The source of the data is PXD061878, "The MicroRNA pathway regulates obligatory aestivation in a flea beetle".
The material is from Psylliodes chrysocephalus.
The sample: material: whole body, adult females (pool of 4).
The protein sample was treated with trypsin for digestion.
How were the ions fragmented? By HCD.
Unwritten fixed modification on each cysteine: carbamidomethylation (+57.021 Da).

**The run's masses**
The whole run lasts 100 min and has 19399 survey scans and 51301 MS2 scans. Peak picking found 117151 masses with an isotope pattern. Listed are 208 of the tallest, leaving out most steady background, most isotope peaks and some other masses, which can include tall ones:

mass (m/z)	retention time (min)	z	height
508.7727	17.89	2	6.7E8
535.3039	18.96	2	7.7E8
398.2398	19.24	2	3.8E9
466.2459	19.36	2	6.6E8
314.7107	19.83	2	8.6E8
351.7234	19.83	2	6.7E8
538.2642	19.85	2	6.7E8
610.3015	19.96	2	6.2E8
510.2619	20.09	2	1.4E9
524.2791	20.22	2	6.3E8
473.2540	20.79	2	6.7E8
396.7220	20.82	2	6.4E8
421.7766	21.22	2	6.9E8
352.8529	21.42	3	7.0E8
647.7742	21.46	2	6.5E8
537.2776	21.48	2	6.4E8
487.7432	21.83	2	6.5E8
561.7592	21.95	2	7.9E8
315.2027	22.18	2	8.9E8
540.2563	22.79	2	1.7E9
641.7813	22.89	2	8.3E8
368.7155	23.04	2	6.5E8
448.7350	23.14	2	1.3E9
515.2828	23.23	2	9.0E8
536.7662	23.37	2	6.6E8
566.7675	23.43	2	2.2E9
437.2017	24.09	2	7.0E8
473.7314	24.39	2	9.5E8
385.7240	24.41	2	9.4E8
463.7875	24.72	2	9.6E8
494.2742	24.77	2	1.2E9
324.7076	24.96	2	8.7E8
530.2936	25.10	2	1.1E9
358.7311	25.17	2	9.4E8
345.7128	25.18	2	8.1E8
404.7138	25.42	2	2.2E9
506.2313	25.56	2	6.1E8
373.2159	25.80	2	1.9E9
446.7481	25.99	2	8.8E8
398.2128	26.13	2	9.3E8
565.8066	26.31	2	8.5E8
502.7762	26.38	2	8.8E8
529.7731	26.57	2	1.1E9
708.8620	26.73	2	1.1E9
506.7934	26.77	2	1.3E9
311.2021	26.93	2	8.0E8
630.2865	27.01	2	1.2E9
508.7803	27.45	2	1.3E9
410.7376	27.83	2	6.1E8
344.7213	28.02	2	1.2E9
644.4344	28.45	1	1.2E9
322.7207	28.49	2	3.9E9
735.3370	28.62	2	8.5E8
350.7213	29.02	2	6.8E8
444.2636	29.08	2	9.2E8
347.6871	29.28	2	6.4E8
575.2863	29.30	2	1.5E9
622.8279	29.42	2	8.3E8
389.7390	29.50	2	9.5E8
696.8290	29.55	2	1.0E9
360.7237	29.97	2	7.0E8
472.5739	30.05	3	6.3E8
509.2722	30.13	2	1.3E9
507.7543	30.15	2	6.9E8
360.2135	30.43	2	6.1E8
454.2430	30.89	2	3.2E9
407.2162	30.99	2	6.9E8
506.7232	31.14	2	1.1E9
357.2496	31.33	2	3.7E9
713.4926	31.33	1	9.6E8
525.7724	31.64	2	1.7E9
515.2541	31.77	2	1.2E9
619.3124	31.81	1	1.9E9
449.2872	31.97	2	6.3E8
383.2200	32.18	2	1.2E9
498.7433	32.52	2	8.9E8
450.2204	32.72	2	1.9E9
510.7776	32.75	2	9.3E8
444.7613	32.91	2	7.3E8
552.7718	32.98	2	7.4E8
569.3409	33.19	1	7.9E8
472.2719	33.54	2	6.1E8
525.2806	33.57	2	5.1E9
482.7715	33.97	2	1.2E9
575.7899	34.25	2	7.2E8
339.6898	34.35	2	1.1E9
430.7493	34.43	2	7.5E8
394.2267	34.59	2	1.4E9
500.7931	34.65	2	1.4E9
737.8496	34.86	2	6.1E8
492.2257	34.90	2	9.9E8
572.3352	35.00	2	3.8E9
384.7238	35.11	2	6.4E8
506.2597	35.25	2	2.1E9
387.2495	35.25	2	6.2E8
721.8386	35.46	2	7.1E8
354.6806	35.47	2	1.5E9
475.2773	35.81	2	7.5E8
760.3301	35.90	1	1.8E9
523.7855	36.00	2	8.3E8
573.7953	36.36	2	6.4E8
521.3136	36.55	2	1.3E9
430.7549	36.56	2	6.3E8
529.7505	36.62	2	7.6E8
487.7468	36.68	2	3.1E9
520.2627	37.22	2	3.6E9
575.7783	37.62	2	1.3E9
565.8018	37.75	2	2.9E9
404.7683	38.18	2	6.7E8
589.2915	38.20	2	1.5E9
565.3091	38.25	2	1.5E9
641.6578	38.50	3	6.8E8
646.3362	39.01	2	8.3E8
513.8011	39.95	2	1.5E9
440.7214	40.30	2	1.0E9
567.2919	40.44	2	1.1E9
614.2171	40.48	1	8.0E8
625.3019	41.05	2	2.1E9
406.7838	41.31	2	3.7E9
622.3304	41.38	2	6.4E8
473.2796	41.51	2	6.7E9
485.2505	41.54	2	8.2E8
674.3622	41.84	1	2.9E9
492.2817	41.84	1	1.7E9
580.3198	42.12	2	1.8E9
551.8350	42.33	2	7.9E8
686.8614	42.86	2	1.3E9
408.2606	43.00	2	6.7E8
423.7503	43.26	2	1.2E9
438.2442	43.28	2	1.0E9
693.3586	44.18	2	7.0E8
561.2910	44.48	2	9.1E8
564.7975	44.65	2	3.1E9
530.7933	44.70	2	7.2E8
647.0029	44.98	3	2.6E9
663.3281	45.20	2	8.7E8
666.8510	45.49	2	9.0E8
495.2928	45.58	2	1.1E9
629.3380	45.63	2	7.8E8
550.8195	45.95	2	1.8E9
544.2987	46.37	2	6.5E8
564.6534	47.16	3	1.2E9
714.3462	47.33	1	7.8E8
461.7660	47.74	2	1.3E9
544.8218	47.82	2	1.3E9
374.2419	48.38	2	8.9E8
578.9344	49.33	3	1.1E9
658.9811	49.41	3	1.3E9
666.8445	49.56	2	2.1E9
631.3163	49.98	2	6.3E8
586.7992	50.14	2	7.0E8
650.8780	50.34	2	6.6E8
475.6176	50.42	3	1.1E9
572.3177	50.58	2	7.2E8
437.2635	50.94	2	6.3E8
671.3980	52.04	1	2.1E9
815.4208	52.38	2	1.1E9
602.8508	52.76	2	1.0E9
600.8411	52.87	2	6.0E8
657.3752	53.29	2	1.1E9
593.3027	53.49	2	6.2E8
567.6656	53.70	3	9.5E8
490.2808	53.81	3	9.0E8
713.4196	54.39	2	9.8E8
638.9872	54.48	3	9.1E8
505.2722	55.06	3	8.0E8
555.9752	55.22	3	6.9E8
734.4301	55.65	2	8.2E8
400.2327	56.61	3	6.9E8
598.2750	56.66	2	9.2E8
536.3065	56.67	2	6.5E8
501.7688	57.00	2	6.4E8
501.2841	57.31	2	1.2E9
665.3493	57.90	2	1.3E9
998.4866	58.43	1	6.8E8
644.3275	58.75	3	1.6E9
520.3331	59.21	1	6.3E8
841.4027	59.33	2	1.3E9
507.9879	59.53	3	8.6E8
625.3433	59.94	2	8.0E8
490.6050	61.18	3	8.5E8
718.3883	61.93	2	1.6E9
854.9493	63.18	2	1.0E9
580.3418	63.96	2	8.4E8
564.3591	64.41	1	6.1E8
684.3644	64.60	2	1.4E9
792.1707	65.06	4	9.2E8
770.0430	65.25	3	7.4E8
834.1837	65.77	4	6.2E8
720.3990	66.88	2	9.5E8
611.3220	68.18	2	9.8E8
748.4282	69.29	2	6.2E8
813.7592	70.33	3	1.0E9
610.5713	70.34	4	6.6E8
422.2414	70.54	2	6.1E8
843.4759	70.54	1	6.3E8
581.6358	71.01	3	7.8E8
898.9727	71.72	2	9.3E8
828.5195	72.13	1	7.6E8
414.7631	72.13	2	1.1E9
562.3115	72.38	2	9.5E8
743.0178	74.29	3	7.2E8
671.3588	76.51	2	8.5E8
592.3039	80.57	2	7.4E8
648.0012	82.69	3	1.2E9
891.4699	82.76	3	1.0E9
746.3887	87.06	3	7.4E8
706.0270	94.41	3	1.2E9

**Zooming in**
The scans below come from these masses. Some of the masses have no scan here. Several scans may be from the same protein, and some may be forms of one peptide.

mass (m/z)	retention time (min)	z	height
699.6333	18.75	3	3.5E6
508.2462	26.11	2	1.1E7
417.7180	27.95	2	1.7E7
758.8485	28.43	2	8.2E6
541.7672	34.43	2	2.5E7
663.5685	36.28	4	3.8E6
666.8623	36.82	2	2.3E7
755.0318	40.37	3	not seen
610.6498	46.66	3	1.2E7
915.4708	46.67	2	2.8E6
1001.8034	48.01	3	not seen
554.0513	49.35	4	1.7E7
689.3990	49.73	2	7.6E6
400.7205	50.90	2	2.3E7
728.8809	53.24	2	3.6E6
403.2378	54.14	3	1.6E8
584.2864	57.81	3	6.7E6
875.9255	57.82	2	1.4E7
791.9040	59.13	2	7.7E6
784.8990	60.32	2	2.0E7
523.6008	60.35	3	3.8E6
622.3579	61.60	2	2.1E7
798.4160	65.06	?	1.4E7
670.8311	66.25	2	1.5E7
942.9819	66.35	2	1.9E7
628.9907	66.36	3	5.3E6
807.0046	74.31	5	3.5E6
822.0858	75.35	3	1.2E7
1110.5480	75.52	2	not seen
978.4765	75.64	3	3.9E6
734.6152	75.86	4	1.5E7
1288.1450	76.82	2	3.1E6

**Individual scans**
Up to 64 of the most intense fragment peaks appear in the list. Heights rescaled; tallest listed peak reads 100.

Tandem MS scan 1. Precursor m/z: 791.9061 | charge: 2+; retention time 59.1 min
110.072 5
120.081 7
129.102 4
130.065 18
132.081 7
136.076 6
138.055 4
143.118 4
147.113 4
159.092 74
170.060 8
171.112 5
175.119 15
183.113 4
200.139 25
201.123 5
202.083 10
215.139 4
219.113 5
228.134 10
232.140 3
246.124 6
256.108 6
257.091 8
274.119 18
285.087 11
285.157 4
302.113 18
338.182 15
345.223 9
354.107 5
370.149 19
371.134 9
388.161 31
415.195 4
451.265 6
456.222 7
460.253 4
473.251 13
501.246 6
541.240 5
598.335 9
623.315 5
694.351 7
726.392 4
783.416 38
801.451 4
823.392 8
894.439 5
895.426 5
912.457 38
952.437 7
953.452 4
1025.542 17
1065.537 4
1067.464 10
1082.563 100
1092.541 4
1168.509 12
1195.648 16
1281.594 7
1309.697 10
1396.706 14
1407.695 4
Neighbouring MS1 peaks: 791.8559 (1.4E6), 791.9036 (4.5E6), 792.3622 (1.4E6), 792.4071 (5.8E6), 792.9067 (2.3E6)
Rank 1: no peptide assigned

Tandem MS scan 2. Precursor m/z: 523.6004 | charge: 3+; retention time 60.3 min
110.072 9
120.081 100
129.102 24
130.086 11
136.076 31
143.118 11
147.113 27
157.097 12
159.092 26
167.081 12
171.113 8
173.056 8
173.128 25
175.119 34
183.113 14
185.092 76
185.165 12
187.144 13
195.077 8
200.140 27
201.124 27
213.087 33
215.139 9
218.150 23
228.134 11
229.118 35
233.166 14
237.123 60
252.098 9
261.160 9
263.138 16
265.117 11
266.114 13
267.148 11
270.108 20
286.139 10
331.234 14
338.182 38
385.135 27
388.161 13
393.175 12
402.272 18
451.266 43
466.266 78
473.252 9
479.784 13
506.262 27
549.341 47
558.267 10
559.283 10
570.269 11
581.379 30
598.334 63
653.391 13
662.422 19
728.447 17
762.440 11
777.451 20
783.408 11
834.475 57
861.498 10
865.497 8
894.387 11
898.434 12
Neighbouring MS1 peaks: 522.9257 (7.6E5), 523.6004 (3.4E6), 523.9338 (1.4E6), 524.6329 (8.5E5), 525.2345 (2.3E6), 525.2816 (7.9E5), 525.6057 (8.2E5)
Rank 1: WSNIGLDGQFIYR
Match probability: 99%
Protein: Nidogen (PSYICH_LOCUS5710, A0A9P0GBN4)
Matched peaks: 120.081 [imm(F)], 598.334 [y4], 451.266 [y3], 338.182 [y2], 175.119 [y1], 136.076 [imm(Y)], 506.262 [y8^2+], 159.092 [imm(W)], 388.161 [b3], 898.434 [y7], 783.408 [y6], 558.267 [b5], 286.139 [internal GLD]

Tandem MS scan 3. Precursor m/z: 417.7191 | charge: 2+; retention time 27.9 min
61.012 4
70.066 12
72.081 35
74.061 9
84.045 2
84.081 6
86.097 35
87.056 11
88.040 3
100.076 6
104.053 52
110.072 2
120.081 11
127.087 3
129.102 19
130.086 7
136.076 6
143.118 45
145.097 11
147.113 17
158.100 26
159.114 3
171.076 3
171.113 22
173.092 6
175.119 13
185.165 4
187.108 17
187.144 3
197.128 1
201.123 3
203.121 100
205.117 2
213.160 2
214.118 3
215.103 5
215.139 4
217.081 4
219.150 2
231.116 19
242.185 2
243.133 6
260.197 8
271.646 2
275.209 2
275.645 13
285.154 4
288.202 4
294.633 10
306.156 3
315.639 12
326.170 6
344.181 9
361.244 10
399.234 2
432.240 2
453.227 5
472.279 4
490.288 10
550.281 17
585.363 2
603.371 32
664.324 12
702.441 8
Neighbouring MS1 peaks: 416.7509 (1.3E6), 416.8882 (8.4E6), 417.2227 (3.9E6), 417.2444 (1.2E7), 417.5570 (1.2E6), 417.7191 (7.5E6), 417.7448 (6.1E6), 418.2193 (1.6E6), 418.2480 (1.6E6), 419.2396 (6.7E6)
Rank 1: AVNPFMR
Match probability: 98%
Protein: hydroxyacylglutathione hydrolase (PSYICH_LOCUS1822, A0A9P0CLF1)
Matched peaks: 104.053 [imm(M)], 143.118 [a2], 72.081 [imm(V)], 171.113 [b2], 550.281 [y4], 175.119 [y1], 275.645 [y4^2+], 664.324 [y5], 70.066 [imm(P)], 120.081 [imm(F)], 87.056 [imm(N)], 453.227 [y3], 285.154 [b3], 306.156 [y2]

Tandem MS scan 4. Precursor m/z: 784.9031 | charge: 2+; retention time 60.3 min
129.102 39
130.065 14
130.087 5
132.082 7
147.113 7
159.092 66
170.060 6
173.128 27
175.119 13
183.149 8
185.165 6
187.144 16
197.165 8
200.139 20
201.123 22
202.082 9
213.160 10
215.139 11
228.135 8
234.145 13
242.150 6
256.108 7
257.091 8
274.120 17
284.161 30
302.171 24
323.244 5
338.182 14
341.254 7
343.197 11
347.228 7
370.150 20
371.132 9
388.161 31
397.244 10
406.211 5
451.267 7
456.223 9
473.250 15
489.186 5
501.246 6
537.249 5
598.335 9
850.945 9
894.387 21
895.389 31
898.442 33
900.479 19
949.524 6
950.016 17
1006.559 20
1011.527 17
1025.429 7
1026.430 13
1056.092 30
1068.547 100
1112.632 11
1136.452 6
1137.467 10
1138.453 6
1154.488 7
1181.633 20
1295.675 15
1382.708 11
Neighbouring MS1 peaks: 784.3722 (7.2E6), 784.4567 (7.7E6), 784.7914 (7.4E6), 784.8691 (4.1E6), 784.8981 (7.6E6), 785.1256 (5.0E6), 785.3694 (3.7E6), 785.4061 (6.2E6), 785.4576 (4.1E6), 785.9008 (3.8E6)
Same neutral mass as scan 2, at another charge and at about the same time. The peaks in common include that scan's b3, y1, y2, y3, y4 and y7.
Rank 1: WSNIGLDGQFIYR
Match probability: 90%
Protein: Nidogen (PSYICH_LOCUS5710, A0A9P0GBN4)
Matched peaks: 1068.547 [y9], 159.092 [imm(W)], 898.442 [y7], 388.161 [b3], 1181.633 [y10], 370.150 [b3-18], 1011.527 [y8], 274.120 [b2], 1295.675 [y11], 473.250 [a4], 338.182 [y2], 175.119 [y1], 1382.708 [y12], 371.132 [b3-17], 598.335 [y4], 451.267 [y3], 256.108 [b2-18], 501.246 [b4]

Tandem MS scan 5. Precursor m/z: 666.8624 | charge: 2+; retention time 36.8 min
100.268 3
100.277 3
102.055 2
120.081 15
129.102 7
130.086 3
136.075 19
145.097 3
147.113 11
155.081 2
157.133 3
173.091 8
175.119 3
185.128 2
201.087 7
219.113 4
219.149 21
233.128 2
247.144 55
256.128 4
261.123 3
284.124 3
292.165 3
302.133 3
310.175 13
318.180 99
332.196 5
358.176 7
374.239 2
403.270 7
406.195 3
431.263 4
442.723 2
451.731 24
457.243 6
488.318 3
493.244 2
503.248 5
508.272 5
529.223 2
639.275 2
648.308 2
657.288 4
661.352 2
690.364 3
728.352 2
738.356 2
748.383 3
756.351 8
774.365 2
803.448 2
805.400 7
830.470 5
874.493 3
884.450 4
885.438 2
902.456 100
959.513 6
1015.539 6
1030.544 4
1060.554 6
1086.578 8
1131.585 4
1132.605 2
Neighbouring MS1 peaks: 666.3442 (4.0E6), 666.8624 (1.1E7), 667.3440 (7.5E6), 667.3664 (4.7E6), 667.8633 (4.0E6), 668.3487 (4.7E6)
Rank 1: VFALPGSGTEQVK
Match probability: 99%
Protein: Nidogen (PSYICH_LOCUS5710, A0A9P0GBN4)
Matched peaks: 902.456 [y9], 318.180 [b3], 247.144 [b2], 451.731 [y9^2+], 219.149 [a2], 120.081 [imm(F)], 147.113 [y1], 1086.578 [y11], 403.270 [a4], 805.400 [y8], 129.102 [y1-18], 1015.539 [y10], 508.272 [y10^2+], 332.196 [internal FAL], 219.113 [internal FA], 431.263 [b4], 884.450 [y9-18], 130.086 [y1-17], 748.383 [y7], 157.133 [internal AL-28], 155.081 [internal PG], 661.352 [y6], 529.223 [internal PGSGTE], 374.239 [y3], 185.128 [internal AL], 102.055 [imm(E)], 442.723 [y9-18^2+]

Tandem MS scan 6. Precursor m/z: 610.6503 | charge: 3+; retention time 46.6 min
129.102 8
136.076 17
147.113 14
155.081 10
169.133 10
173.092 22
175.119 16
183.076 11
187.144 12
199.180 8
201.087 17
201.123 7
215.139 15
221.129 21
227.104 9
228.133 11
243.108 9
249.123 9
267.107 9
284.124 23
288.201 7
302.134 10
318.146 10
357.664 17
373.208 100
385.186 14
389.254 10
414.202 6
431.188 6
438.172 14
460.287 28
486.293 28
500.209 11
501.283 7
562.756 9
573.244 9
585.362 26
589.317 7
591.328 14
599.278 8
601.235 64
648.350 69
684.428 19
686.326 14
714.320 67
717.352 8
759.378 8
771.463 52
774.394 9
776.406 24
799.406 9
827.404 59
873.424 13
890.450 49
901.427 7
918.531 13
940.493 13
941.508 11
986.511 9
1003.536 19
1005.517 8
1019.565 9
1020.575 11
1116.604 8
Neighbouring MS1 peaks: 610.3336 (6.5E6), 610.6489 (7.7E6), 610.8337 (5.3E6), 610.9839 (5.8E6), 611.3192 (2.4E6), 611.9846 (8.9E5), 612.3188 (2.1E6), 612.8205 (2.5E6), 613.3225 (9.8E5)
Rank 1: HEGNYLLLNQGMATLR
Match probability: 99%
Protein: Nidogen (PSYICH_LOCUS5710, A0A9P0GBN4)
Matched peaks: 648.350 [y6], 714.320 [b6], 601.235 [b5], 827.404 [b7], 890.450 [y8], 460.287 [y4], 776.406 [y7], 173.092 [internal AT], 1003.536 [y9], 357.664 [b6^2+], 136.076 [imm(Y)], 175.119 [y1], 215.139 [internal TL], 591.328 [y5], 438.172 [b4], 686.326 [a6], 940.493 [b8], 873.424 [y8-17], 187.144 [internal TL-28], 228.133 [internal LN], 389.254 [y3], 155.081 [internal AT-18], 986.511 [y9-17], 267.107 [b2], 799.406 [a7], 573.244 [a5], 243.108 [internal NQ], 759.378 [y7-17], 288.201 [y2], 414.202 [b7^2+]
Further peaks fit a co-eluting peptide: EATFSVVLPEK (2+), giving 147.113 [y1], 201.087 [b2], 302.134 [b3], 373.208 [y3], 486.293 [y4], 585.362 [y5], 684.428 [y6], 771.463 [y7], 918.531 [y8]

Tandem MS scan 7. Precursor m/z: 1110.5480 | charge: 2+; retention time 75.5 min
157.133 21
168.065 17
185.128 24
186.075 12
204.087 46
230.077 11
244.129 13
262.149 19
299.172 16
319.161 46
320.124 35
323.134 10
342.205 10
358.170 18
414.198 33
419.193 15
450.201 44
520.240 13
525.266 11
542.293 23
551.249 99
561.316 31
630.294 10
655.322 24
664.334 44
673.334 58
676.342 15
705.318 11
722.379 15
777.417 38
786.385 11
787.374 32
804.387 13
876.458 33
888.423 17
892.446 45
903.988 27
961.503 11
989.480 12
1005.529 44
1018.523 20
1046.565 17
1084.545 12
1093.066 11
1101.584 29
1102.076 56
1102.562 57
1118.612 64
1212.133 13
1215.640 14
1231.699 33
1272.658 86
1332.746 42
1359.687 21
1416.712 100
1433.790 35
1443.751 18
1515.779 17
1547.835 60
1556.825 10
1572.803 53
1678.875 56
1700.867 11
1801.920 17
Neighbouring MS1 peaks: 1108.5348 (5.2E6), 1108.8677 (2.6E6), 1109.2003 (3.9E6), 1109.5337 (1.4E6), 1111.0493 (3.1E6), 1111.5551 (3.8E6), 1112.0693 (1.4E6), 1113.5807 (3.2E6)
Rank 1: GDFVTQGVGSPEGISIDWISR
Match probability: 99%
Protein: Nidogen (PSYICH_LOCUS5710, A0A9P0GBN4)
Matched peaks: 1416.712 [y13], 1272.658 [y11], 1572.803 [y15], 892.446 [y17-18^2+], 320.124 [b3], 876.458 [y7], 561.316 [y4], 1359.687 [y12], 262.149 [y2], 1046.565 [y9], 1515.779 [y14], 1801.920 [y17], 676.342 [y5], 419.193 [b4], 520.240 [b5], 244.129 [internal VGS], 804.387 [b8], 705.318 [b7], 786.385 [b8-18], 1700.867 [y16], 630.294 [b6-18]

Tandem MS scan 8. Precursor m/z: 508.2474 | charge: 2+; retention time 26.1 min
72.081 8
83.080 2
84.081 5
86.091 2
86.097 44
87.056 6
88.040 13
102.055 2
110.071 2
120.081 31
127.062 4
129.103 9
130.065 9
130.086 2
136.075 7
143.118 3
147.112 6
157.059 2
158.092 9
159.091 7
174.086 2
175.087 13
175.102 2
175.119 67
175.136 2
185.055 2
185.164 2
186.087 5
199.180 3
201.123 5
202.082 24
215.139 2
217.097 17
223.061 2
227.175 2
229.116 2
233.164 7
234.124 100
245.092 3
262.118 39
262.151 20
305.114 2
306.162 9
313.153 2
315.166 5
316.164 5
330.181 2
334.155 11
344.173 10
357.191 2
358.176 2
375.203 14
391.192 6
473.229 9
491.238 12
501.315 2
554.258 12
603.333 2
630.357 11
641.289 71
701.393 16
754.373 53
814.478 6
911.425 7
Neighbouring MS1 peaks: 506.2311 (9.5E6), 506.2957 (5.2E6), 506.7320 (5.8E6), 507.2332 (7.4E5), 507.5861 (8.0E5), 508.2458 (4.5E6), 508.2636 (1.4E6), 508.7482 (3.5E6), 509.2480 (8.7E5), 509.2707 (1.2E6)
Rank 1: NFISYESR
Match probability: 99%
Protein: Nidogen (PSYICH_LOCUS5710, A0A9P0GBN4)
Matched peaks: 234.124 [a2], 641.289 [y5], 175.119 [y1], 754.373 [y6], 86.097 [imm(L/I)], 262.118 [b2], 120.081 [imm(F)], 262.151 [y2], 375.203 [b3], 554.258 [y4], 158.092 [y1-17], 136.075 [imm(Y)], 391.192 [y3], 87.056 [a1], 201.123 [internal IS], 245.092 [b2-17], 358.176 [b3-17], 357.191 [b3-18], 102.055 [imm(E)]

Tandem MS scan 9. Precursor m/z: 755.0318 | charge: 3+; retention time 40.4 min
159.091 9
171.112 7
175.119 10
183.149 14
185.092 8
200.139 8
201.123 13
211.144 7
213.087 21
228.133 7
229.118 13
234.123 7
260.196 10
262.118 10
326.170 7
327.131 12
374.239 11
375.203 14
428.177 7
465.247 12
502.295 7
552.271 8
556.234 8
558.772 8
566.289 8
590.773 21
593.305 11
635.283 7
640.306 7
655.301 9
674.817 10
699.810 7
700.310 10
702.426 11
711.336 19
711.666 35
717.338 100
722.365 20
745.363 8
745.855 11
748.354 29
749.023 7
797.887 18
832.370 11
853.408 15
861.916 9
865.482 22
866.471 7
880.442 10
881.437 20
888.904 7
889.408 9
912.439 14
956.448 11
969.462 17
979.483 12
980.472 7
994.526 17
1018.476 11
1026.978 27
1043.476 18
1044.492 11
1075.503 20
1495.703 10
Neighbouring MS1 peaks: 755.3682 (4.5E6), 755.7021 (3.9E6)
Rank 1: LPDNTQVFCGHEYTVQNLK
Match probability: 99%
Protein: hydroxyacylglutathione hydrolase (PSYICH_LOCUS1822, A0A9P0CLF1)
Matched peaks: 717.338 [y18^3+], 748.354 [y12^2+], 1026.978 [y17^2+], 865.482 [y7], 1075.503 [b9], 797.887 [y13^2+], 994.526 [y8], 969.462 [y16^2+], 853.408 [y14-17^2+], 912.439 [y15^2+], 183.149 [a2], 375.203 [internal QVF], 327.131 [internal PDN], 374.239 [y3], 702.426 [y6], 1018.476 [y17-17^2+], 700.310 [b12^2+ isotope], 260.196 [y2], 1495.703 [y12], 674.817 [y11^2+], 861.916 [y14^2+], 655.301 [internal PDNTQV], 566.289 [y9^2+], 556.234 [internal PDNTQ], 749.023 [precursor-18^3+], 502.295 [y4], 211.144 [b2], 635.283 [b11^2+], 428.177 [internal PDNT], 326.170 [b3], 699.810 [b12^2+]

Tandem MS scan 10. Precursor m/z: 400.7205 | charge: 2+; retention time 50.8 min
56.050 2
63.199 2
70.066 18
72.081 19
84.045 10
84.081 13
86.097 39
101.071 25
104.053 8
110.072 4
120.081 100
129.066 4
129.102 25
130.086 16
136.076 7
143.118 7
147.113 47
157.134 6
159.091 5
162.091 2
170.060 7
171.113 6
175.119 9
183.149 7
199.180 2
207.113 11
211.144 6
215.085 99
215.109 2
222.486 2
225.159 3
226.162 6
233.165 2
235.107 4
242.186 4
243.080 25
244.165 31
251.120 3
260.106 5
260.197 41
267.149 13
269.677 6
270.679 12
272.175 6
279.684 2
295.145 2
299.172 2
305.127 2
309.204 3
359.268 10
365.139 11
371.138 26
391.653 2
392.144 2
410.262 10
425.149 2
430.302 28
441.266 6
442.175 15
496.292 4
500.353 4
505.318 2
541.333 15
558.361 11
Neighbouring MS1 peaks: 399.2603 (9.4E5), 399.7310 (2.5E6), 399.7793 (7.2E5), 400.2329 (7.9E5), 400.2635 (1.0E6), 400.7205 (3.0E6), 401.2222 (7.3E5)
Rank 1: unknown

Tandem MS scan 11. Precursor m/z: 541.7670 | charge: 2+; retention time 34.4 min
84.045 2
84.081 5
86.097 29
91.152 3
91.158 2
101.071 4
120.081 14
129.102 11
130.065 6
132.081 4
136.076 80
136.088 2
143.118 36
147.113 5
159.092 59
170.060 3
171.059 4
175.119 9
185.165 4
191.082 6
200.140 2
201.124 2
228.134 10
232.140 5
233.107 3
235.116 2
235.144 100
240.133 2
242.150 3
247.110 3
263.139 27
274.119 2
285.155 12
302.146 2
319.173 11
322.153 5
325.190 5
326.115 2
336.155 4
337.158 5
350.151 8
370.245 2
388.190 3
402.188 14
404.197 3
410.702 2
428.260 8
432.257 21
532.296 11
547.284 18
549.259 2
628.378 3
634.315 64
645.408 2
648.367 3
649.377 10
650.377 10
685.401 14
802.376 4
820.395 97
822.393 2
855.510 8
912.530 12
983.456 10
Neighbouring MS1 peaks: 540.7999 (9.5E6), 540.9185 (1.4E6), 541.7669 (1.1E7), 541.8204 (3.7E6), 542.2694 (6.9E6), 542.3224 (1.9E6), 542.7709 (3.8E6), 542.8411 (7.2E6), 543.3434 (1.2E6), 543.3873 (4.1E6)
Rank 1: VYWSDISGR
Match probability: 99%
Protein: Nidogen (PSYICH_LOCUS5710, A0A9P0GBN4)
Matched peaks: 235.144 [a2], 820.395 [y7], 136.076 [imm(Y)], 634.315 [y6], 159.092 [imm(W)], 86.097 [imm(L/I)], 263.139 [b2], 432.257 [y4], 547.284 [y5], 402.188 [y7-17^2+], 319.173 [y3], 983.456 [y8], 175.119 [y1], 350.151 [internal YW], 322.153 [internal YW-28], 232.140 [y2], 410.702 [y7^2+], 274.119 [internal WS], 201.124 [internal IS], 302.146 [y3-17]

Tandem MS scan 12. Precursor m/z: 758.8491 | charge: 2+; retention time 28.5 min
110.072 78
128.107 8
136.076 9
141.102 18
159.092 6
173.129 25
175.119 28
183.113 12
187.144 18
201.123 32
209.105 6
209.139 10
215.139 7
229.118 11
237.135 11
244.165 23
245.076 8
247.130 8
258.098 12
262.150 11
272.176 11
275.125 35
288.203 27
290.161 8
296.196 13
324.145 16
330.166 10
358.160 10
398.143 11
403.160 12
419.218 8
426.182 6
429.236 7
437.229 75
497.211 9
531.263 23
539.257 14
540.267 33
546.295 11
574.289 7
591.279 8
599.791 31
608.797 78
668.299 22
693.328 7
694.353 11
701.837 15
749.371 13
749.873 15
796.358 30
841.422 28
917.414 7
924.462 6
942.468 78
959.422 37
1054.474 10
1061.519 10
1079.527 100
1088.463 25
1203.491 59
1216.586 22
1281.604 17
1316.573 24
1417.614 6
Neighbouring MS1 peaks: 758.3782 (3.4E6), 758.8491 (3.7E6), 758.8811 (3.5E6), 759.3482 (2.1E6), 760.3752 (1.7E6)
Rank 1: VTIDEYQENYSR
Match probability: 99%
Protein: Nidogen (PSYICH_LOCUS5710, A0A9P0GBN4)
Matched peaks: 1203.491 [y9], 959.422 [y7], 540.267 [b5-18], 201.123 [b2], 796.358 [y6], 175.119 [y1], 173.129 [a2], 1088.463 [y8], 1316.573 [y10], 668.299 [y5], 539.257 [y4], 296.196 [b3-18], 183.113 [b2-18], 262.150 [y2], 358.160 [internal IDE], 330.166 [internal TID], 136.076 [imm(Y)], 429.236 [b4], 1417.614 [y11]

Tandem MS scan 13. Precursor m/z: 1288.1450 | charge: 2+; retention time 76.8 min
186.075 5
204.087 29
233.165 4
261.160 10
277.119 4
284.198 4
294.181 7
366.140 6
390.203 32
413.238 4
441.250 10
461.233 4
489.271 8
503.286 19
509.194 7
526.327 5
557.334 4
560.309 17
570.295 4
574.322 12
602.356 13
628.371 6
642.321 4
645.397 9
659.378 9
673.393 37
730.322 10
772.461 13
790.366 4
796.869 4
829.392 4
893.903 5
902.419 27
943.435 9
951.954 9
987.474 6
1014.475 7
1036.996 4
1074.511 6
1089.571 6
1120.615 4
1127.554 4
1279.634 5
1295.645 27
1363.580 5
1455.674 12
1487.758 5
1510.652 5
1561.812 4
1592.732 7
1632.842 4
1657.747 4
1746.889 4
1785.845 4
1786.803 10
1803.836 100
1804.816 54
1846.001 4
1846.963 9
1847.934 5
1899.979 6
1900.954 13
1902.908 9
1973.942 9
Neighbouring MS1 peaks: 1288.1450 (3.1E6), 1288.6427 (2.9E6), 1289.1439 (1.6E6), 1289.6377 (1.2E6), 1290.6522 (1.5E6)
Rank 1: LFELVAVPNHCPALANVCEFFK
Match probability: 99%
Protein: Nidogen (PSYICH_LOCUS5710, A0A9P0GBN4)
Matched peaks: 1803.836 [y15], 673.393 [b6], 390.203 [b3], 1295.645 [y11], 902.419 [y15^2+], 503.286 [b4], 602.356 [b5], 772.461 [b7], 1455.674 [y12], 1786.803 [y15-17], 730.322 [y5], 441.250 [y3], 261.160 [b2], 645.397 [a6], 951.954 [y16^2+], 1973.942 [y17], 943.435 [y7], 1902.908 [y16], 489.271 [internal FELV], 1014.475 [y8], 509.194 [internal PNHC], 1592.732 [y13], 294.181 [y2], 987.474 [y17^2+], 1279.634 [precursor-17^2+], 893.903 [y15-17^2+], 233.165 [a2], 1632.842 [b15], 1561.812 [b14], 1127.554 [y9], 829.392 [y6], 1120.615 [b10], 284.198 [internal LVA], 796.869 [y13^2+], 570.295 [y4], 413.238 [internal ELVA], 1746.889 [b16], 277.119 [internal FE], 1036.996 [y18^2+]

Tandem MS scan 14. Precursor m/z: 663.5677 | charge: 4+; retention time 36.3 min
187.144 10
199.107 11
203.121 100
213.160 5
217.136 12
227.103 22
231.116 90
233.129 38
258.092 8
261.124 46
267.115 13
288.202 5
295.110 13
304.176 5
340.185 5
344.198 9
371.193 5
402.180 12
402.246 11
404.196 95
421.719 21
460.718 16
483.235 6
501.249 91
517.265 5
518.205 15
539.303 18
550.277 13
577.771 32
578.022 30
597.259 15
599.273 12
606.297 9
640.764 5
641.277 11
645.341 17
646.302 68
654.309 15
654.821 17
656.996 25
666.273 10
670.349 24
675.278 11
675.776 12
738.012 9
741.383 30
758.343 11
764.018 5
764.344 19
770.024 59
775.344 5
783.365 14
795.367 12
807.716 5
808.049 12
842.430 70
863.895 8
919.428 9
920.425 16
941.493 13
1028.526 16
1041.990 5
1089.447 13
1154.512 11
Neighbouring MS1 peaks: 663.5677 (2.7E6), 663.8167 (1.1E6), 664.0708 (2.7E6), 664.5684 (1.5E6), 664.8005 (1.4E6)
Rank 1: VMLPEIQNHAECNSSVTAMHNLR
Match probability: 99%
Protein: hydroxyacylglutathione hydrolase (PSYICH_LOCUS1822, A0A9P0CLF1)
Matched peaks: 203.121 [a2], 231.116 [b2], 842.430 [y7], 770.024 [y20^3+], 577.771 [y20^4+], 578.022 [y20^4+ isotope], 741.383 [y6], 670.349 [y5], 421.719 [y7^2+], 539.303 [y4], 1028.526 [y9], 941.493 [y8], 795.367 [y14^2+], 808.049 [y21^3+ isotope], 1154.512 [y20^2+], 402.246 [y3], 344.198 [b3], 606.297 [y11-18^2+], 863.895 [y15^2+], 371.193 [y6^2+], 807.716 [y21^3+], 340.185 [internal LPE], 288.202 [y2]

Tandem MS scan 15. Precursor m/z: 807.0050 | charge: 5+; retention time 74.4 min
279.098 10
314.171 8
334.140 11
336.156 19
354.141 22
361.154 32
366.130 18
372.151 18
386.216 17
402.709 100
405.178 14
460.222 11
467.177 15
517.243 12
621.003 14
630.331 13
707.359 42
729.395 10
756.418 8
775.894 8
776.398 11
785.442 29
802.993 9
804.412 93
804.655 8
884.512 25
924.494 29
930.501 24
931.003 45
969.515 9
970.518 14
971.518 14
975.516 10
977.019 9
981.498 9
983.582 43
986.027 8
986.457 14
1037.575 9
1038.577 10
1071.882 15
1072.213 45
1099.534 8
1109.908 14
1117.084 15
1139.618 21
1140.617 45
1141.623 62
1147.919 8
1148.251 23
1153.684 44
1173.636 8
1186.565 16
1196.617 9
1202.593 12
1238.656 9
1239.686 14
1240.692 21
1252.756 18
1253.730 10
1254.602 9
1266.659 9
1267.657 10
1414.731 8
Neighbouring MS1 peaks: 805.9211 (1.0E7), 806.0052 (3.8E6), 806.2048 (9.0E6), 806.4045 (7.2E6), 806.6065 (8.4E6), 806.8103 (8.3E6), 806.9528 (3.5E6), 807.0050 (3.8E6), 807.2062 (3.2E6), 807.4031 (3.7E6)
Rank 1: unassigned

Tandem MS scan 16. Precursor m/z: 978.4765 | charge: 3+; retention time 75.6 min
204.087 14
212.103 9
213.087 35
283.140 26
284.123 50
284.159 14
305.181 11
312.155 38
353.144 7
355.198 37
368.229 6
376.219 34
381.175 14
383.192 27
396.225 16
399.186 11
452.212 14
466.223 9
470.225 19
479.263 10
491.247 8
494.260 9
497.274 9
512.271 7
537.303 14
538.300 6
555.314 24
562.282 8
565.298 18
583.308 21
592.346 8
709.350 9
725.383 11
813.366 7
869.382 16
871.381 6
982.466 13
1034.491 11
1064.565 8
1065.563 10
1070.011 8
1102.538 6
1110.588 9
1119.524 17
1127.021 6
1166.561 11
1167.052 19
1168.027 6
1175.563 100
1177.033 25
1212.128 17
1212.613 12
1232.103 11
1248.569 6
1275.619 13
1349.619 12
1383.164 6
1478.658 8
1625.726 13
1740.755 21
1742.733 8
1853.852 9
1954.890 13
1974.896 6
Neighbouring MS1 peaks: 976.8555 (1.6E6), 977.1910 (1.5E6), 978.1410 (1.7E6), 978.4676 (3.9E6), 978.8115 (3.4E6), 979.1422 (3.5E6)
Rank 1: APDVSLPNALTIDFETEHLCFADAGTK picked at isotope +1
Match probability: 99%
Protein: Nidogen (PSYICH_LOCUS5710, A0A9P0GBN4)
Matched peaks: 1175.563 [y21^2+], 284.123 [b3], 312.155 [internal PDV], 355.198 [a4], 213.087 [internal PD], 376.219 [y4], 383.192 [b4], 283.140 [internal PNA], 555.314 [a6], 583.308 [b6], 1740.755 [y15], 1167.052 [y21-17^2+], 470.225 [b5], 565.298 [b6-18], 1119.524 [y10], 869.382 [y8], 396.225 [internal LPNA], 452.212 [b5-18], 1954.890 [y17], 1625.726 [y14], 982.466 [y9], 1275.619 [y23^2+], 1349.619 [y12], 1034.491 [y18^2+], 305.181 [y3], 1166.561 [y21-18^2+], 1232.103 [y22^2+], 399.186 [internal PDVS], 1853.852 [y16], 709.350 [y7], 212.103 [internal PN], 497.274 [internal PNALT], 562.282 [y6], 1478.658 [y13], 1070.011 [y19^2+], 491.247 [y5], 512.271 [internal PDVSL], 813.366 [y14^2+], 1248.569 [y11], 1127.021 [y20^2+]

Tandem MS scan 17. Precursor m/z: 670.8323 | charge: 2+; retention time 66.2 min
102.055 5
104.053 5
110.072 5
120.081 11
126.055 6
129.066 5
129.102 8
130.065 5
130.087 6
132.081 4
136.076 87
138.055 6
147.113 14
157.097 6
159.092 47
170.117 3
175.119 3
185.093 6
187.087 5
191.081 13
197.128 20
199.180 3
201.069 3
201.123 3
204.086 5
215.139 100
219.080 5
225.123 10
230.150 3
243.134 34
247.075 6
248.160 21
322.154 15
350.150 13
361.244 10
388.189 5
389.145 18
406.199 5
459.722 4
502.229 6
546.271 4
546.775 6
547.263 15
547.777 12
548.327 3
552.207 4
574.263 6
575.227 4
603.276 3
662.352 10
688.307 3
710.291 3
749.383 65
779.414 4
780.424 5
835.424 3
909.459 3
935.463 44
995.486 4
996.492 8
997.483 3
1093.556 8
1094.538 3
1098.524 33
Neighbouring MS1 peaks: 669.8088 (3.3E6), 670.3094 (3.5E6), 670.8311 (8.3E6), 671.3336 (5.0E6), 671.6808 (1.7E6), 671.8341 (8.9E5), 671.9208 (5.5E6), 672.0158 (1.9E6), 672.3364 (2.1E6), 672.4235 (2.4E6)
Rank 1: EIYWSDWITK
Match probability: 98%
Protein: Nidogen (PSYICH_LOCUS5710, A0A9P0GBN4)
Matched peaks: 215.139 [a2], 136.076 [imm(Y)], 749.383 [y6], 159.092 [imm(W)], 935.463 [y7], 243.134 [b2], 1098.524 [y8], 248.160 [y2], 389.145 [internal WSD], 322.154 [internal YW-28], 147.113 [y1], 350.150 [internal YW], 361.244 [y3], 662.352 [y5], 225.123 [b2-18], 129.102 [y1-18], 574.263 [b4-18], 130.087 [y1-17], 502.229 [internal SDWI], 406.199 [b3], 388.189 [b3-18], 102.055 [a1], 552.207 [internal YWSD], 575.227 [internal WSDW], 459.722 [y7-17^2+], 230.150 [y2-18]

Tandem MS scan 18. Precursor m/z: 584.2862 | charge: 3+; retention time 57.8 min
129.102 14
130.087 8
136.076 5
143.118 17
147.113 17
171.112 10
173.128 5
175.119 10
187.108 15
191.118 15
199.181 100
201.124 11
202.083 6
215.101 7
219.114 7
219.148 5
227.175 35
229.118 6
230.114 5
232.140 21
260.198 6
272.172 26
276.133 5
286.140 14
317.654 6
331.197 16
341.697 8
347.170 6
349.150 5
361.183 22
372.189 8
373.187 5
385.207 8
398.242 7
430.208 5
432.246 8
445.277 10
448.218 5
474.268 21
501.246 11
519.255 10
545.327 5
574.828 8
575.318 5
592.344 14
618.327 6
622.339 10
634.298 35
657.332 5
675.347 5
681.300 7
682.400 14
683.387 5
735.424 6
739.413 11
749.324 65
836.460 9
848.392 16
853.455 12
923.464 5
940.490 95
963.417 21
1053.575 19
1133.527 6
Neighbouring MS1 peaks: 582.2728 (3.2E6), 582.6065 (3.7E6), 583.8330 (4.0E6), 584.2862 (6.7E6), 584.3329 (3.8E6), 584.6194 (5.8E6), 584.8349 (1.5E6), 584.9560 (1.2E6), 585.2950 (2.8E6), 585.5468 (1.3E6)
Rank 1: AFQTAVGLDVDCLEGR
Match probability: 99%
Protein: Nidogen (PSYICH_LOCUS5710, A0A9P0GBN4)
Matched peaks: 749.324 [y6], 634.298 [y5], 361.183 [y3], 963.417 [y8], 232.140 [y2], 474.268 [y4], 848.392 [y7], 191.118 [a2], 286.140 [internal GLD], 501.246 [b5-18], 175.119 [y1], 519.255 [b5], 385.207 [internal VGLD], 219.114 [b2], 618.327 [b6], 317.654 [y5^2+], 1133.527 [y10], 347.170 [b3], 448.218 [b4], 430.208 [b4-18], 657.332 [b7-18], 675.347 [b7]

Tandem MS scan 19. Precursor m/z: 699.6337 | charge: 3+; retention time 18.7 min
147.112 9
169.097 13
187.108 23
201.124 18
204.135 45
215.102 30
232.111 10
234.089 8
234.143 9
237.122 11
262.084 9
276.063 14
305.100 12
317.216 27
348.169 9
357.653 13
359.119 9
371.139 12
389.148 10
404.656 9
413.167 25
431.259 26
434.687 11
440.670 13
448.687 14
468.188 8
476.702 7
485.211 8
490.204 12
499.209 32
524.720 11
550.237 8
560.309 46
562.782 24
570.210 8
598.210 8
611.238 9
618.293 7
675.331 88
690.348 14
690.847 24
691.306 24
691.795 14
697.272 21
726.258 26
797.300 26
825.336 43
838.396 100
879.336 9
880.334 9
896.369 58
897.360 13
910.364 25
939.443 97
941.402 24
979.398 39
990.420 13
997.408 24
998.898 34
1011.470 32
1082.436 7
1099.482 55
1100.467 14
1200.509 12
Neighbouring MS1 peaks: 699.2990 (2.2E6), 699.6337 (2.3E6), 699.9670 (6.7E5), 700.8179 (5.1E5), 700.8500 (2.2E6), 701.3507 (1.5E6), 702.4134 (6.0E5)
Rank 1: VDNCHAQATCTYDENLGK picked at isotope +1
Match probability: 99%
Protein: Nidogen (PSYICH_LOCUS5710, A0A9P0GBN4)
Matched peaks: 838.396 [y7], 939.443 [y8], 675.331 [y6], 896.369 [b8], 1099.482 [y9], 560.309 [y5], 204.135 [y2], 825.336 [b7], 979.398 [b9-18], 998.898 [y17^2+], 499.209 [b9^2+], 215.102 [b2], 317.216 [y3], 431.259 [y4], 413.167 [b7^2+], 941.402 [y16^2+], 997.408 [b9], 691.306 [y12-18^2+], 187.108 [a2], 697.272 [b6], 691.795 [y12-17^2+], 448.687 [b8^2+], 490.204 [b9-18^2+], 1200.509 [y10], 147.112 [y1], 880.334 [b8-17 isotope], 404.656 [b7-17^2+], 262.084 [internal TC], 359.119 [internal DEN], 879.336 [b8-17], 550.237 [y9^2+], 234.089 [internal TC-28], 1082.436 [y9-17]

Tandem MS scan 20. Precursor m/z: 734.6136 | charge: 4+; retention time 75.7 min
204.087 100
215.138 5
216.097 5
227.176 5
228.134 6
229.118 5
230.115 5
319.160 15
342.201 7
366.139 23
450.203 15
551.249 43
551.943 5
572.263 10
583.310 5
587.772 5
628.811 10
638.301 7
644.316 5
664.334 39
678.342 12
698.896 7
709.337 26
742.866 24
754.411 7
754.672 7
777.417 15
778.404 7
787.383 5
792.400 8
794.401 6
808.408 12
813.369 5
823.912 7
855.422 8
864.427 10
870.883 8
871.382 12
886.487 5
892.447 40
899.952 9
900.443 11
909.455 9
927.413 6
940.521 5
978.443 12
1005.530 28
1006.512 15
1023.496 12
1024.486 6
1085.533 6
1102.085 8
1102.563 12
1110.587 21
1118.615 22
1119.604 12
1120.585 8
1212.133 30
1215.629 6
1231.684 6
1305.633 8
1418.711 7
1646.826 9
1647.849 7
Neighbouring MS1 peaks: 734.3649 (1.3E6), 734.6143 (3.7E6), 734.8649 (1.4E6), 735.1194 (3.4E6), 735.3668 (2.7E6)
Rank 1: APDVSLPNALTIDFETEHLCFADAGTK picked at isotope +3
Match probability: 60%
Protein: Nidogen (PSYICH_LOCUS5710, A0A9P0GBN4), if the peptide is right
Matched peaks: 871.382 [y15^2+ isotope], 870.883 [y15^2+], 794.401 [b8], 813.369 [y14^2+], 583.310 [b6]

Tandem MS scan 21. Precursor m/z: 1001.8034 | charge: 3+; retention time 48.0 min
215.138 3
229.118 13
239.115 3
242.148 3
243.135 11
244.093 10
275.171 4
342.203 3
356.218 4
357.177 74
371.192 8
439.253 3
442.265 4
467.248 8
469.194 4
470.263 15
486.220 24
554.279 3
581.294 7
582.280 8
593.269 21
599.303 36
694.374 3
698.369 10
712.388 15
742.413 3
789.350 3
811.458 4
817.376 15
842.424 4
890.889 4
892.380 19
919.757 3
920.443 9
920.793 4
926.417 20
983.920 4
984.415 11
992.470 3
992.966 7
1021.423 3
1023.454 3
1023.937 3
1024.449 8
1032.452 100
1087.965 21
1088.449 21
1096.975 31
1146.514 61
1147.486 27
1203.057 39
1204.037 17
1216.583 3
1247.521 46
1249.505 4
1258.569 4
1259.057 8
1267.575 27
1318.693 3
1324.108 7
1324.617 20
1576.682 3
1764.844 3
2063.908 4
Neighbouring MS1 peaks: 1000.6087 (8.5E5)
Rank 1: IDQLEIVEPDAGFSNKPEEPSDSCAGAK
Match probability: 99%
Protein: Nidogen (PSYICH_LOCUS5710, A0A9P0GBN4)
Matched peaks: 1032.452 [y20^2+], 357.177 [b3], 1146.514 [y22^2+], 1247.521 [y12], 1203.057 [y23^2+], 599.303 [b5], 1096.975 [y21^2+], 1267.575 [y24^2+], 486.220 [internal DQLE], 1087.965 [y21-18^2+], 593.269 [y6], 1088.449 [y21-17^2+], 1324.617 [y25^2+ isotope], 926.417 [y18^2+], 892.380 [y9], 470.263 [b4], 712.388 [b6], 229.118 [b2], 243.135 [internal LE], 244.093 [internal DQ], 1259.057 [y24-17^2+], 371.192 [internal QLE], 582.280 [b5-17], 1324.108 [y25^2+], 581.294 [b5-18], 356.218 [internal LEI], 811.458 [b7], 275.171 [y3], 890.889 [y17^2+], 442.265 [a4], 2063.908 [y20], 1258.569 [y24-18^2+], 983.920 [y19^2+], 1021.423 [y10], 342.203 [internal EIV], 1023.937 [y20-17^2+], 1576.682 [y15], 694.374 [b6-18], 1023.454 [y20-18^2+], 242.148 [internal QL], 439.253 [internal IVEP], 215.138 [internal LE-28]

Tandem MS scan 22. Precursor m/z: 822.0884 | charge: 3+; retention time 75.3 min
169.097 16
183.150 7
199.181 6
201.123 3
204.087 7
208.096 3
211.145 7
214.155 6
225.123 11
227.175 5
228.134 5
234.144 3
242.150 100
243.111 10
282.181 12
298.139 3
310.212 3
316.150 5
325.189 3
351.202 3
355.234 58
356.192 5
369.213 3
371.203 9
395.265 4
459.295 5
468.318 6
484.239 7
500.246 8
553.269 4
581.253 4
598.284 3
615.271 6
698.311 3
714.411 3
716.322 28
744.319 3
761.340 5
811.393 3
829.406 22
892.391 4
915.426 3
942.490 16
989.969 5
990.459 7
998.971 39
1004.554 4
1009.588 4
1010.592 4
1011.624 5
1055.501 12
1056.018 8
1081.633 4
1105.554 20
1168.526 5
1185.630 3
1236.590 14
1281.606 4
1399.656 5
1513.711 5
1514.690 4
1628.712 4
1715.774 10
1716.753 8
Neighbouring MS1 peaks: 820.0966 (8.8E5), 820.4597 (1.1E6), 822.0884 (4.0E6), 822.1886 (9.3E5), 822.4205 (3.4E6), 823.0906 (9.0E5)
Rank 1: IQILPALSDNYMYLITDEHSK
Match probability: 99%
Protein: hydroxyacylglutathione hydrolase (PSYICH_LOCUS1822, A0A9P0CLF1)
Matched peaks: 242.150 [b2], 355.234 [b3], 998.971 [y17^2+], 716.322 [y6], 829.406 [y7], 1105.554 [y9], 169.097 [internal PA], 942.490 [y8], 1236.590 [y10], 282.181 [internal LPA], 1055.501 [y18^2+], 225.123 [b2-17], 1715.774 [y14], 371.203 [y3], 500.246 [y4], 484.239 [internal PALSD], 990.459 [y17-17^2+], 183.150 [internal LP-28], 211.145 [internal LP], 615.271 [y5], 214.155 [a2], 468.318 [b4], 199.181 [internal IL-28], 1399.656 [y11], 989.969 [y17-18^2+], 227.175 [internal IL], 1513.711 [y12], 316.150 [internal LSD], 1628.712 [y13], 395.265 [internal ILPA], 234.144 [y2], 598.284 [internal PALSDN], 298.139 [internal LSD-18], 201.123 [internal LS], 369.213 [internal PALS], 698.311 [y6-18], 811.393 [y7-18]

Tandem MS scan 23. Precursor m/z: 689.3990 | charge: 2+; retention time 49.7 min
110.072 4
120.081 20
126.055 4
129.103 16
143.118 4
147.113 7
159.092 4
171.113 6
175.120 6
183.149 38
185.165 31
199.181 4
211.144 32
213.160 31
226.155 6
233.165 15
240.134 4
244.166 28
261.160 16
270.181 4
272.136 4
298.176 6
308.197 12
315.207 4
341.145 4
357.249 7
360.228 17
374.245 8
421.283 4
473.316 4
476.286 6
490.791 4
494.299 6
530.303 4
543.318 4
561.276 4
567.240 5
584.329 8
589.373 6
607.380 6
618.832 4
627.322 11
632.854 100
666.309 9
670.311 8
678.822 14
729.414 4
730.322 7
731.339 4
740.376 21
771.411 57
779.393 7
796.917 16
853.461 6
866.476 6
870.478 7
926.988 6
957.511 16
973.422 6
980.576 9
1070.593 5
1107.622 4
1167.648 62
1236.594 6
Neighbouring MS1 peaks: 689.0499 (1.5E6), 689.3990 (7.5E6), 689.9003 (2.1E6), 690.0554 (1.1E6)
Rank 1: LPPLSVPLGGTGNR
Match probability: 99%
Protein: Nidogen (PSYICH_LOCUS5710, A0A9P0GBN4)
Matched peaks: 632.854 [y13^2+], 1167.648 [y12], 771.411 [y8], 183.149 [a2], 211.144 [b2], 957.511 [y10], 308.197 [b3], 584.329 [y12^2+], 870.478 [y9], 494.299 [internal PPLSV], 607.380 [b6], 853.461 [y9-17], 171.113 [internal LG], 298.176 [internal PLS], 589.373 [b6-18], 175.120 [y1], 1070.593 [y11], 421.283 [b4], 272.136 [y2-17], 143.118 [internal LG-28], 561.276 [y6]
Further peaks fit a co-eluting peptide: VLFLLGADEGAIHKEDLPK (3+), giving 147.113 [y1], 213.160 [b2], 244.166 [y2], 357.249 [y3], 360.228 [b3], 473.316 [b4], 729.414 [y6], 866.476 [y7], 1107.622 [y10]

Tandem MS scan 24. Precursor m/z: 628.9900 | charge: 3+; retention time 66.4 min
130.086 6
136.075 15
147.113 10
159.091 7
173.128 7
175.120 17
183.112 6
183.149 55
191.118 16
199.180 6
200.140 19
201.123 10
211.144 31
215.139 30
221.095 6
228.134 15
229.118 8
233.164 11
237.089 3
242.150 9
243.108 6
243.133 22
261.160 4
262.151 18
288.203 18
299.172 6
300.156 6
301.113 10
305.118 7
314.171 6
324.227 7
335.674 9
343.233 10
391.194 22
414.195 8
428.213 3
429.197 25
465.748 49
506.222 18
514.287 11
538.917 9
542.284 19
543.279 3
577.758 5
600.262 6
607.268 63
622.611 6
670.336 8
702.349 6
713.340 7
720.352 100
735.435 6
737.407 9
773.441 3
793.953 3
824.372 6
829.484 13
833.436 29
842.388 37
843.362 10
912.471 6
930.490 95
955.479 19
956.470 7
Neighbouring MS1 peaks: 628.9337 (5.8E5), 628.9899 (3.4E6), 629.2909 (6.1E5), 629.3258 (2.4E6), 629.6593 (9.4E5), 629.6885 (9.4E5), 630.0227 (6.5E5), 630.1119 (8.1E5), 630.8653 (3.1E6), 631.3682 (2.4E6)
Rank 1: LEADIQGDIPILTDESR
Match probability: 99%
Protein: Nidogen (PSYICH_LOCUS5710, A0A9P0GBN4)
Matched peaks: 720.352 [y6], 930.490 [y8], 607.268 [y5], 183.149 [internal IP-28], 465.748 [y8^2+], 842.388 [b8], 211.144 [internal IP], 215.139 [a2], 833.436 [y7], 429.197 [b4], 391.194 [y3], 243.133 [b2], 542.284 [b5], 955.479 [b9], 262.151 [y2], 506.222 [y4], 175.120 [y1], 514.287 [a5], 301.113 [internal QGD], 201.123 [internal DI-28], 242.150 [internal IQ], 670.336 [b6], 414.195 [internal DIQG], 229.118 [internal DI], 324.227 [internal IPI], 912.471 [y8-18], 314.171 [b3], 299.172 [internal IQG], 824.372 [b8-18], 702.349 [y6-18], 300.156 [internal ADI], 428.213 [internal ADIQ]

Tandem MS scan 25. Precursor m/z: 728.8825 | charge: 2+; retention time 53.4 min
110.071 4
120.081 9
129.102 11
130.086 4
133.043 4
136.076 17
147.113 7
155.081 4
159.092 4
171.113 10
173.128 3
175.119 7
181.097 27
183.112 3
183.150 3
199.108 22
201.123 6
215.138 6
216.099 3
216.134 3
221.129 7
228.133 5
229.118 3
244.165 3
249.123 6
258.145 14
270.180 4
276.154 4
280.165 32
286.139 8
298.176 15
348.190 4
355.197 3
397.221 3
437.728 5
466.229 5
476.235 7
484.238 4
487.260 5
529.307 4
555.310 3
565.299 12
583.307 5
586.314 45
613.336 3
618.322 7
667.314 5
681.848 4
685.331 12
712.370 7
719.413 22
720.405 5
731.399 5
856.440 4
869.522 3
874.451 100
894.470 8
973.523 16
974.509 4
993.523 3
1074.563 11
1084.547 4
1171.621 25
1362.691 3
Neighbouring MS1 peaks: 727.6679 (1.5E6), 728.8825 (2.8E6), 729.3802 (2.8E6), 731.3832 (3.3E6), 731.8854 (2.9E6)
Rank 1: N(+0.98)GLPTVPSTIAEEK
Match probability: 98%
Protein: hydroxyacylglutathione hydrolase (PSYICH_LOCUS1822, A0A9P0CLF1)
Matched peaks: 874.451 [y8], 586.314 [y11^2+], 280.165 [internal PTV-18], 181.097 [internal PT-18], 1171.621 [y11], 199.108 [internal PT], 973.523 [y9], 298.176 [internal PTV], 258.145 [a3], 565.299 [b6-18], 1074.563 [y10], 129.102 [y1-18], 171.113 [internal GL], 286.139 [b3], 147.113 [y1], 476.235 [y4], 215.138 [internal TI], 201.123 [internal TV], 583.307 [b6], 437.728 [y8^2+], 487.260 [y9^2+], 466.229 [b5-18], 484.238 [b5], 130.086 [y1-17], 856.440 [y8-18], 276.154 [y2], 555.310 [a6], 173.128 [internal TV-28], 183.112 [internal TV-18]

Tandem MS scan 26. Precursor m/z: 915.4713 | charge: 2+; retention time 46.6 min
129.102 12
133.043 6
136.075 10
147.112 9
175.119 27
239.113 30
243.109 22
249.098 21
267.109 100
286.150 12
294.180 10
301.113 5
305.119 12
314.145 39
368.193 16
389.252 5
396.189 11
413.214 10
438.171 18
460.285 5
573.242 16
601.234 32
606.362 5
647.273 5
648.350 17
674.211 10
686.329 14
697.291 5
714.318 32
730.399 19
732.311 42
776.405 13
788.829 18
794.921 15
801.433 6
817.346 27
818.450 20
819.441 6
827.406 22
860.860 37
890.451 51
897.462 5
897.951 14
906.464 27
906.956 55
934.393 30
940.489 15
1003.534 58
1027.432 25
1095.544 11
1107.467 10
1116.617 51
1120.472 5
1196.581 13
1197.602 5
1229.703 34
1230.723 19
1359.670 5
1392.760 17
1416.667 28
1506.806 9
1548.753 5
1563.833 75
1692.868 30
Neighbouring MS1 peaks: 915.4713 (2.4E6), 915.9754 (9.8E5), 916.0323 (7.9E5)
The same neutral mass as scan 6, at another charge and at about the same time. The peaks in common include scan 6's b8, y1, y3, y4, y6, y7, y8 and y9.
Rank 1: HEGNYLLLNQGMATLR
Match probability: 99%
Protein: Nidogen (PSYICH_LOCUS5710, A0A9P0GBN4)
Matched peaks: 267.109 [b2], 1563.833 [y14], 1003.534 [y9], 906.956 [precursor-17^2+], 1116.617 [y10], 890.451 [y8], 1229.703 [y11], 601.234 [b5], 714.318 [b6], 239.113 [a2], 1692.868 [y15], 175.119 [y1], 906.464 [precursor-18^2+], 827.406 [b7], 249.098 [b2-18], 438.171 [b4], 648.350 [y6], 1392.760 [y12], 573.242 [a5], 940.489 [b8], 686.329 [a6], 776.405 [y7], 136.075 [imm(Y)], 1506.806 [y13], 697.291 [b6-17], 301.113 [internal EGN], 389.252 [y3], 460.285 [y4]
Further peaks fit a co-eluting peptide: GANAVGYTNYPDNVVFK (2+), giving 147.112 [y1], 243.109 [b3], 294.180 [y2], 314.145 [b4], 413.214 [b5], 606.362 [y5], 1095.544 [y9]

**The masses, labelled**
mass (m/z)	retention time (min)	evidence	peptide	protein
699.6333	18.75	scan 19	VDNCHAQATCTYDENLGK picked at isotope +1	Nidogen (A0A9P0GBN4)
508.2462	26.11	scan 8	NFISYESR	Nidogen (A0A9P0GBN4)
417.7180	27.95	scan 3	AVNPFMR	hydroxyacylglutathione hydrolase (A0A9P0CLF1)
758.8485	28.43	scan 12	VTIDEYQENYSR	Nidogen (A0A9P0GBN4)
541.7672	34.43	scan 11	VYWSDISGR	Nidogen (A0A9P0GBN4)
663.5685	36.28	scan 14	VMLPEIQNHAECNSSVTAMHNLR	hydroxyacylglutathione hydrolase (A0A9P0CLF1)
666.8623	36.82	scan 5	VFALPGSGTEQVK	Nidogen (A0A9P0GBN4)
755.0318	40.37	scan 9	LPDNTQVFCGHEYTVQNLK	hydroxyacylglutathione hydrolase (A0A9P0CLF1)
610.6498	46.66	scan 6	HEGNYLLLNQGMATLR	Nidogen (A0A9P0GBN4)
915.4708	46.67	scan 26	HEGNYLLLNQGMATLR	Nidogen (A0A9P0GBN4)
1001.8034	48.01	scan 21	IDQLEIVEPDAGFSNKPEEPSDSCAGAK	Nidogen (A0A9P0GBN4)
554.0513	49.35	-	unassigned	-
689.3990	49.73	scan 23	LPPLSVPLGGTGNR	Nidogen (A0A9P0GBN4)
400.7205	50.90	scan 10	unassigned	-
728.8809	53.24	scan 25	N(+0.98)GLPTVPSTIAEEK	hydroxyacylglutathione hydrolase (A0A9P0CLF1)
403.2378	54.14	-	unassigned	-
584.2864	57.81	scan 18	AFQTAVGLDVDCLEGR	Nidogen (A0A9P0GBN4)
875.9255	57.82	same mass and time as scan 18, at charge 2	AFQTAVGLDVDCLEGR	Nidogen (A0A9P0GBN4)
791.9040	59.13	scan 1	unassigned	-
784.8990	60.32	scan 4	WSNIGLDGQFIYR	Nidogen (A0A9P0GBN4)
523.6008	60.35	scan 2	WSNIGLDGQFIYR	Nidogen (A0A9P0GBN4)
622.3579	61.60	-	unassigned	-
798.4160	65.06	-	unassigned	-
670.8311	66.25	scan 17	EIYWSDWITK	Nidogen (A0A9P0GBN4)
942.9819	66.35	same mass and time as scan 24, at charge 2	LEADIQGDIPILTDESR	Nidogen (A0A9P0GBN4)
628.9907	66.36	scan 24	LEADIQGDIPILTDESR	Nidogen (A0A9P0GBN4)
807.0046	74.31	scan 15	unassigned	-
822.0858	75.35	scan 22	IQILPALSDNYMYLITDEHSK	hydroxyacylglutathione hydrolase (A0A9P0CLF1)
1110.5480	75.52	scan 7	GDFVTQGVGSPEGISIDWISR	Nidogen (A0A9P0GBN4)
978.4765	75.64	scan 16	APDVSLPNALTIDFETEHLCFADAGTK picked at isotope +1	Nidogen (A0A9P0GBN4)
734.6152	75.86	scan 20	APDVSLPNALTIDFETEHLCFADAGTK picked at isotope +3 (uncertain)	Nidogen (A0A9P0GBN4), if the peptide is right
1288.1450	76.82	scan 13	LFELVAVPNHCPALANVCEFFK	Nidogen (A0A9P0GBN4)

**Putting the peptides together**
- Scans 2, 4, 5, 6, 7, 8, 11, 12, 13, 16, 17, 18, 19, 21, 23, 24 and 26: 15 peptides of Nidogen (PSYICH_LOCUS5710, A0A9P0GBN4). These scans cover residues 214-226, 231-271, 419-447, 504-511, 820-837, 1029-1044, 1062-1086, 1099-1119, 1192-1218, 1249-1258 and 1271-1306 of its 1342 residues. Scan 20 may belong here too.
- Scans 3, 9, 14, 22 and 25: 5 peptides of hydroxyacylglutathione hydrolase (PSYICH_LOCUS1822, A0A9P0CLF1). These scans cover residues 49-69, 208-226 and 251-294 of its 302 residues.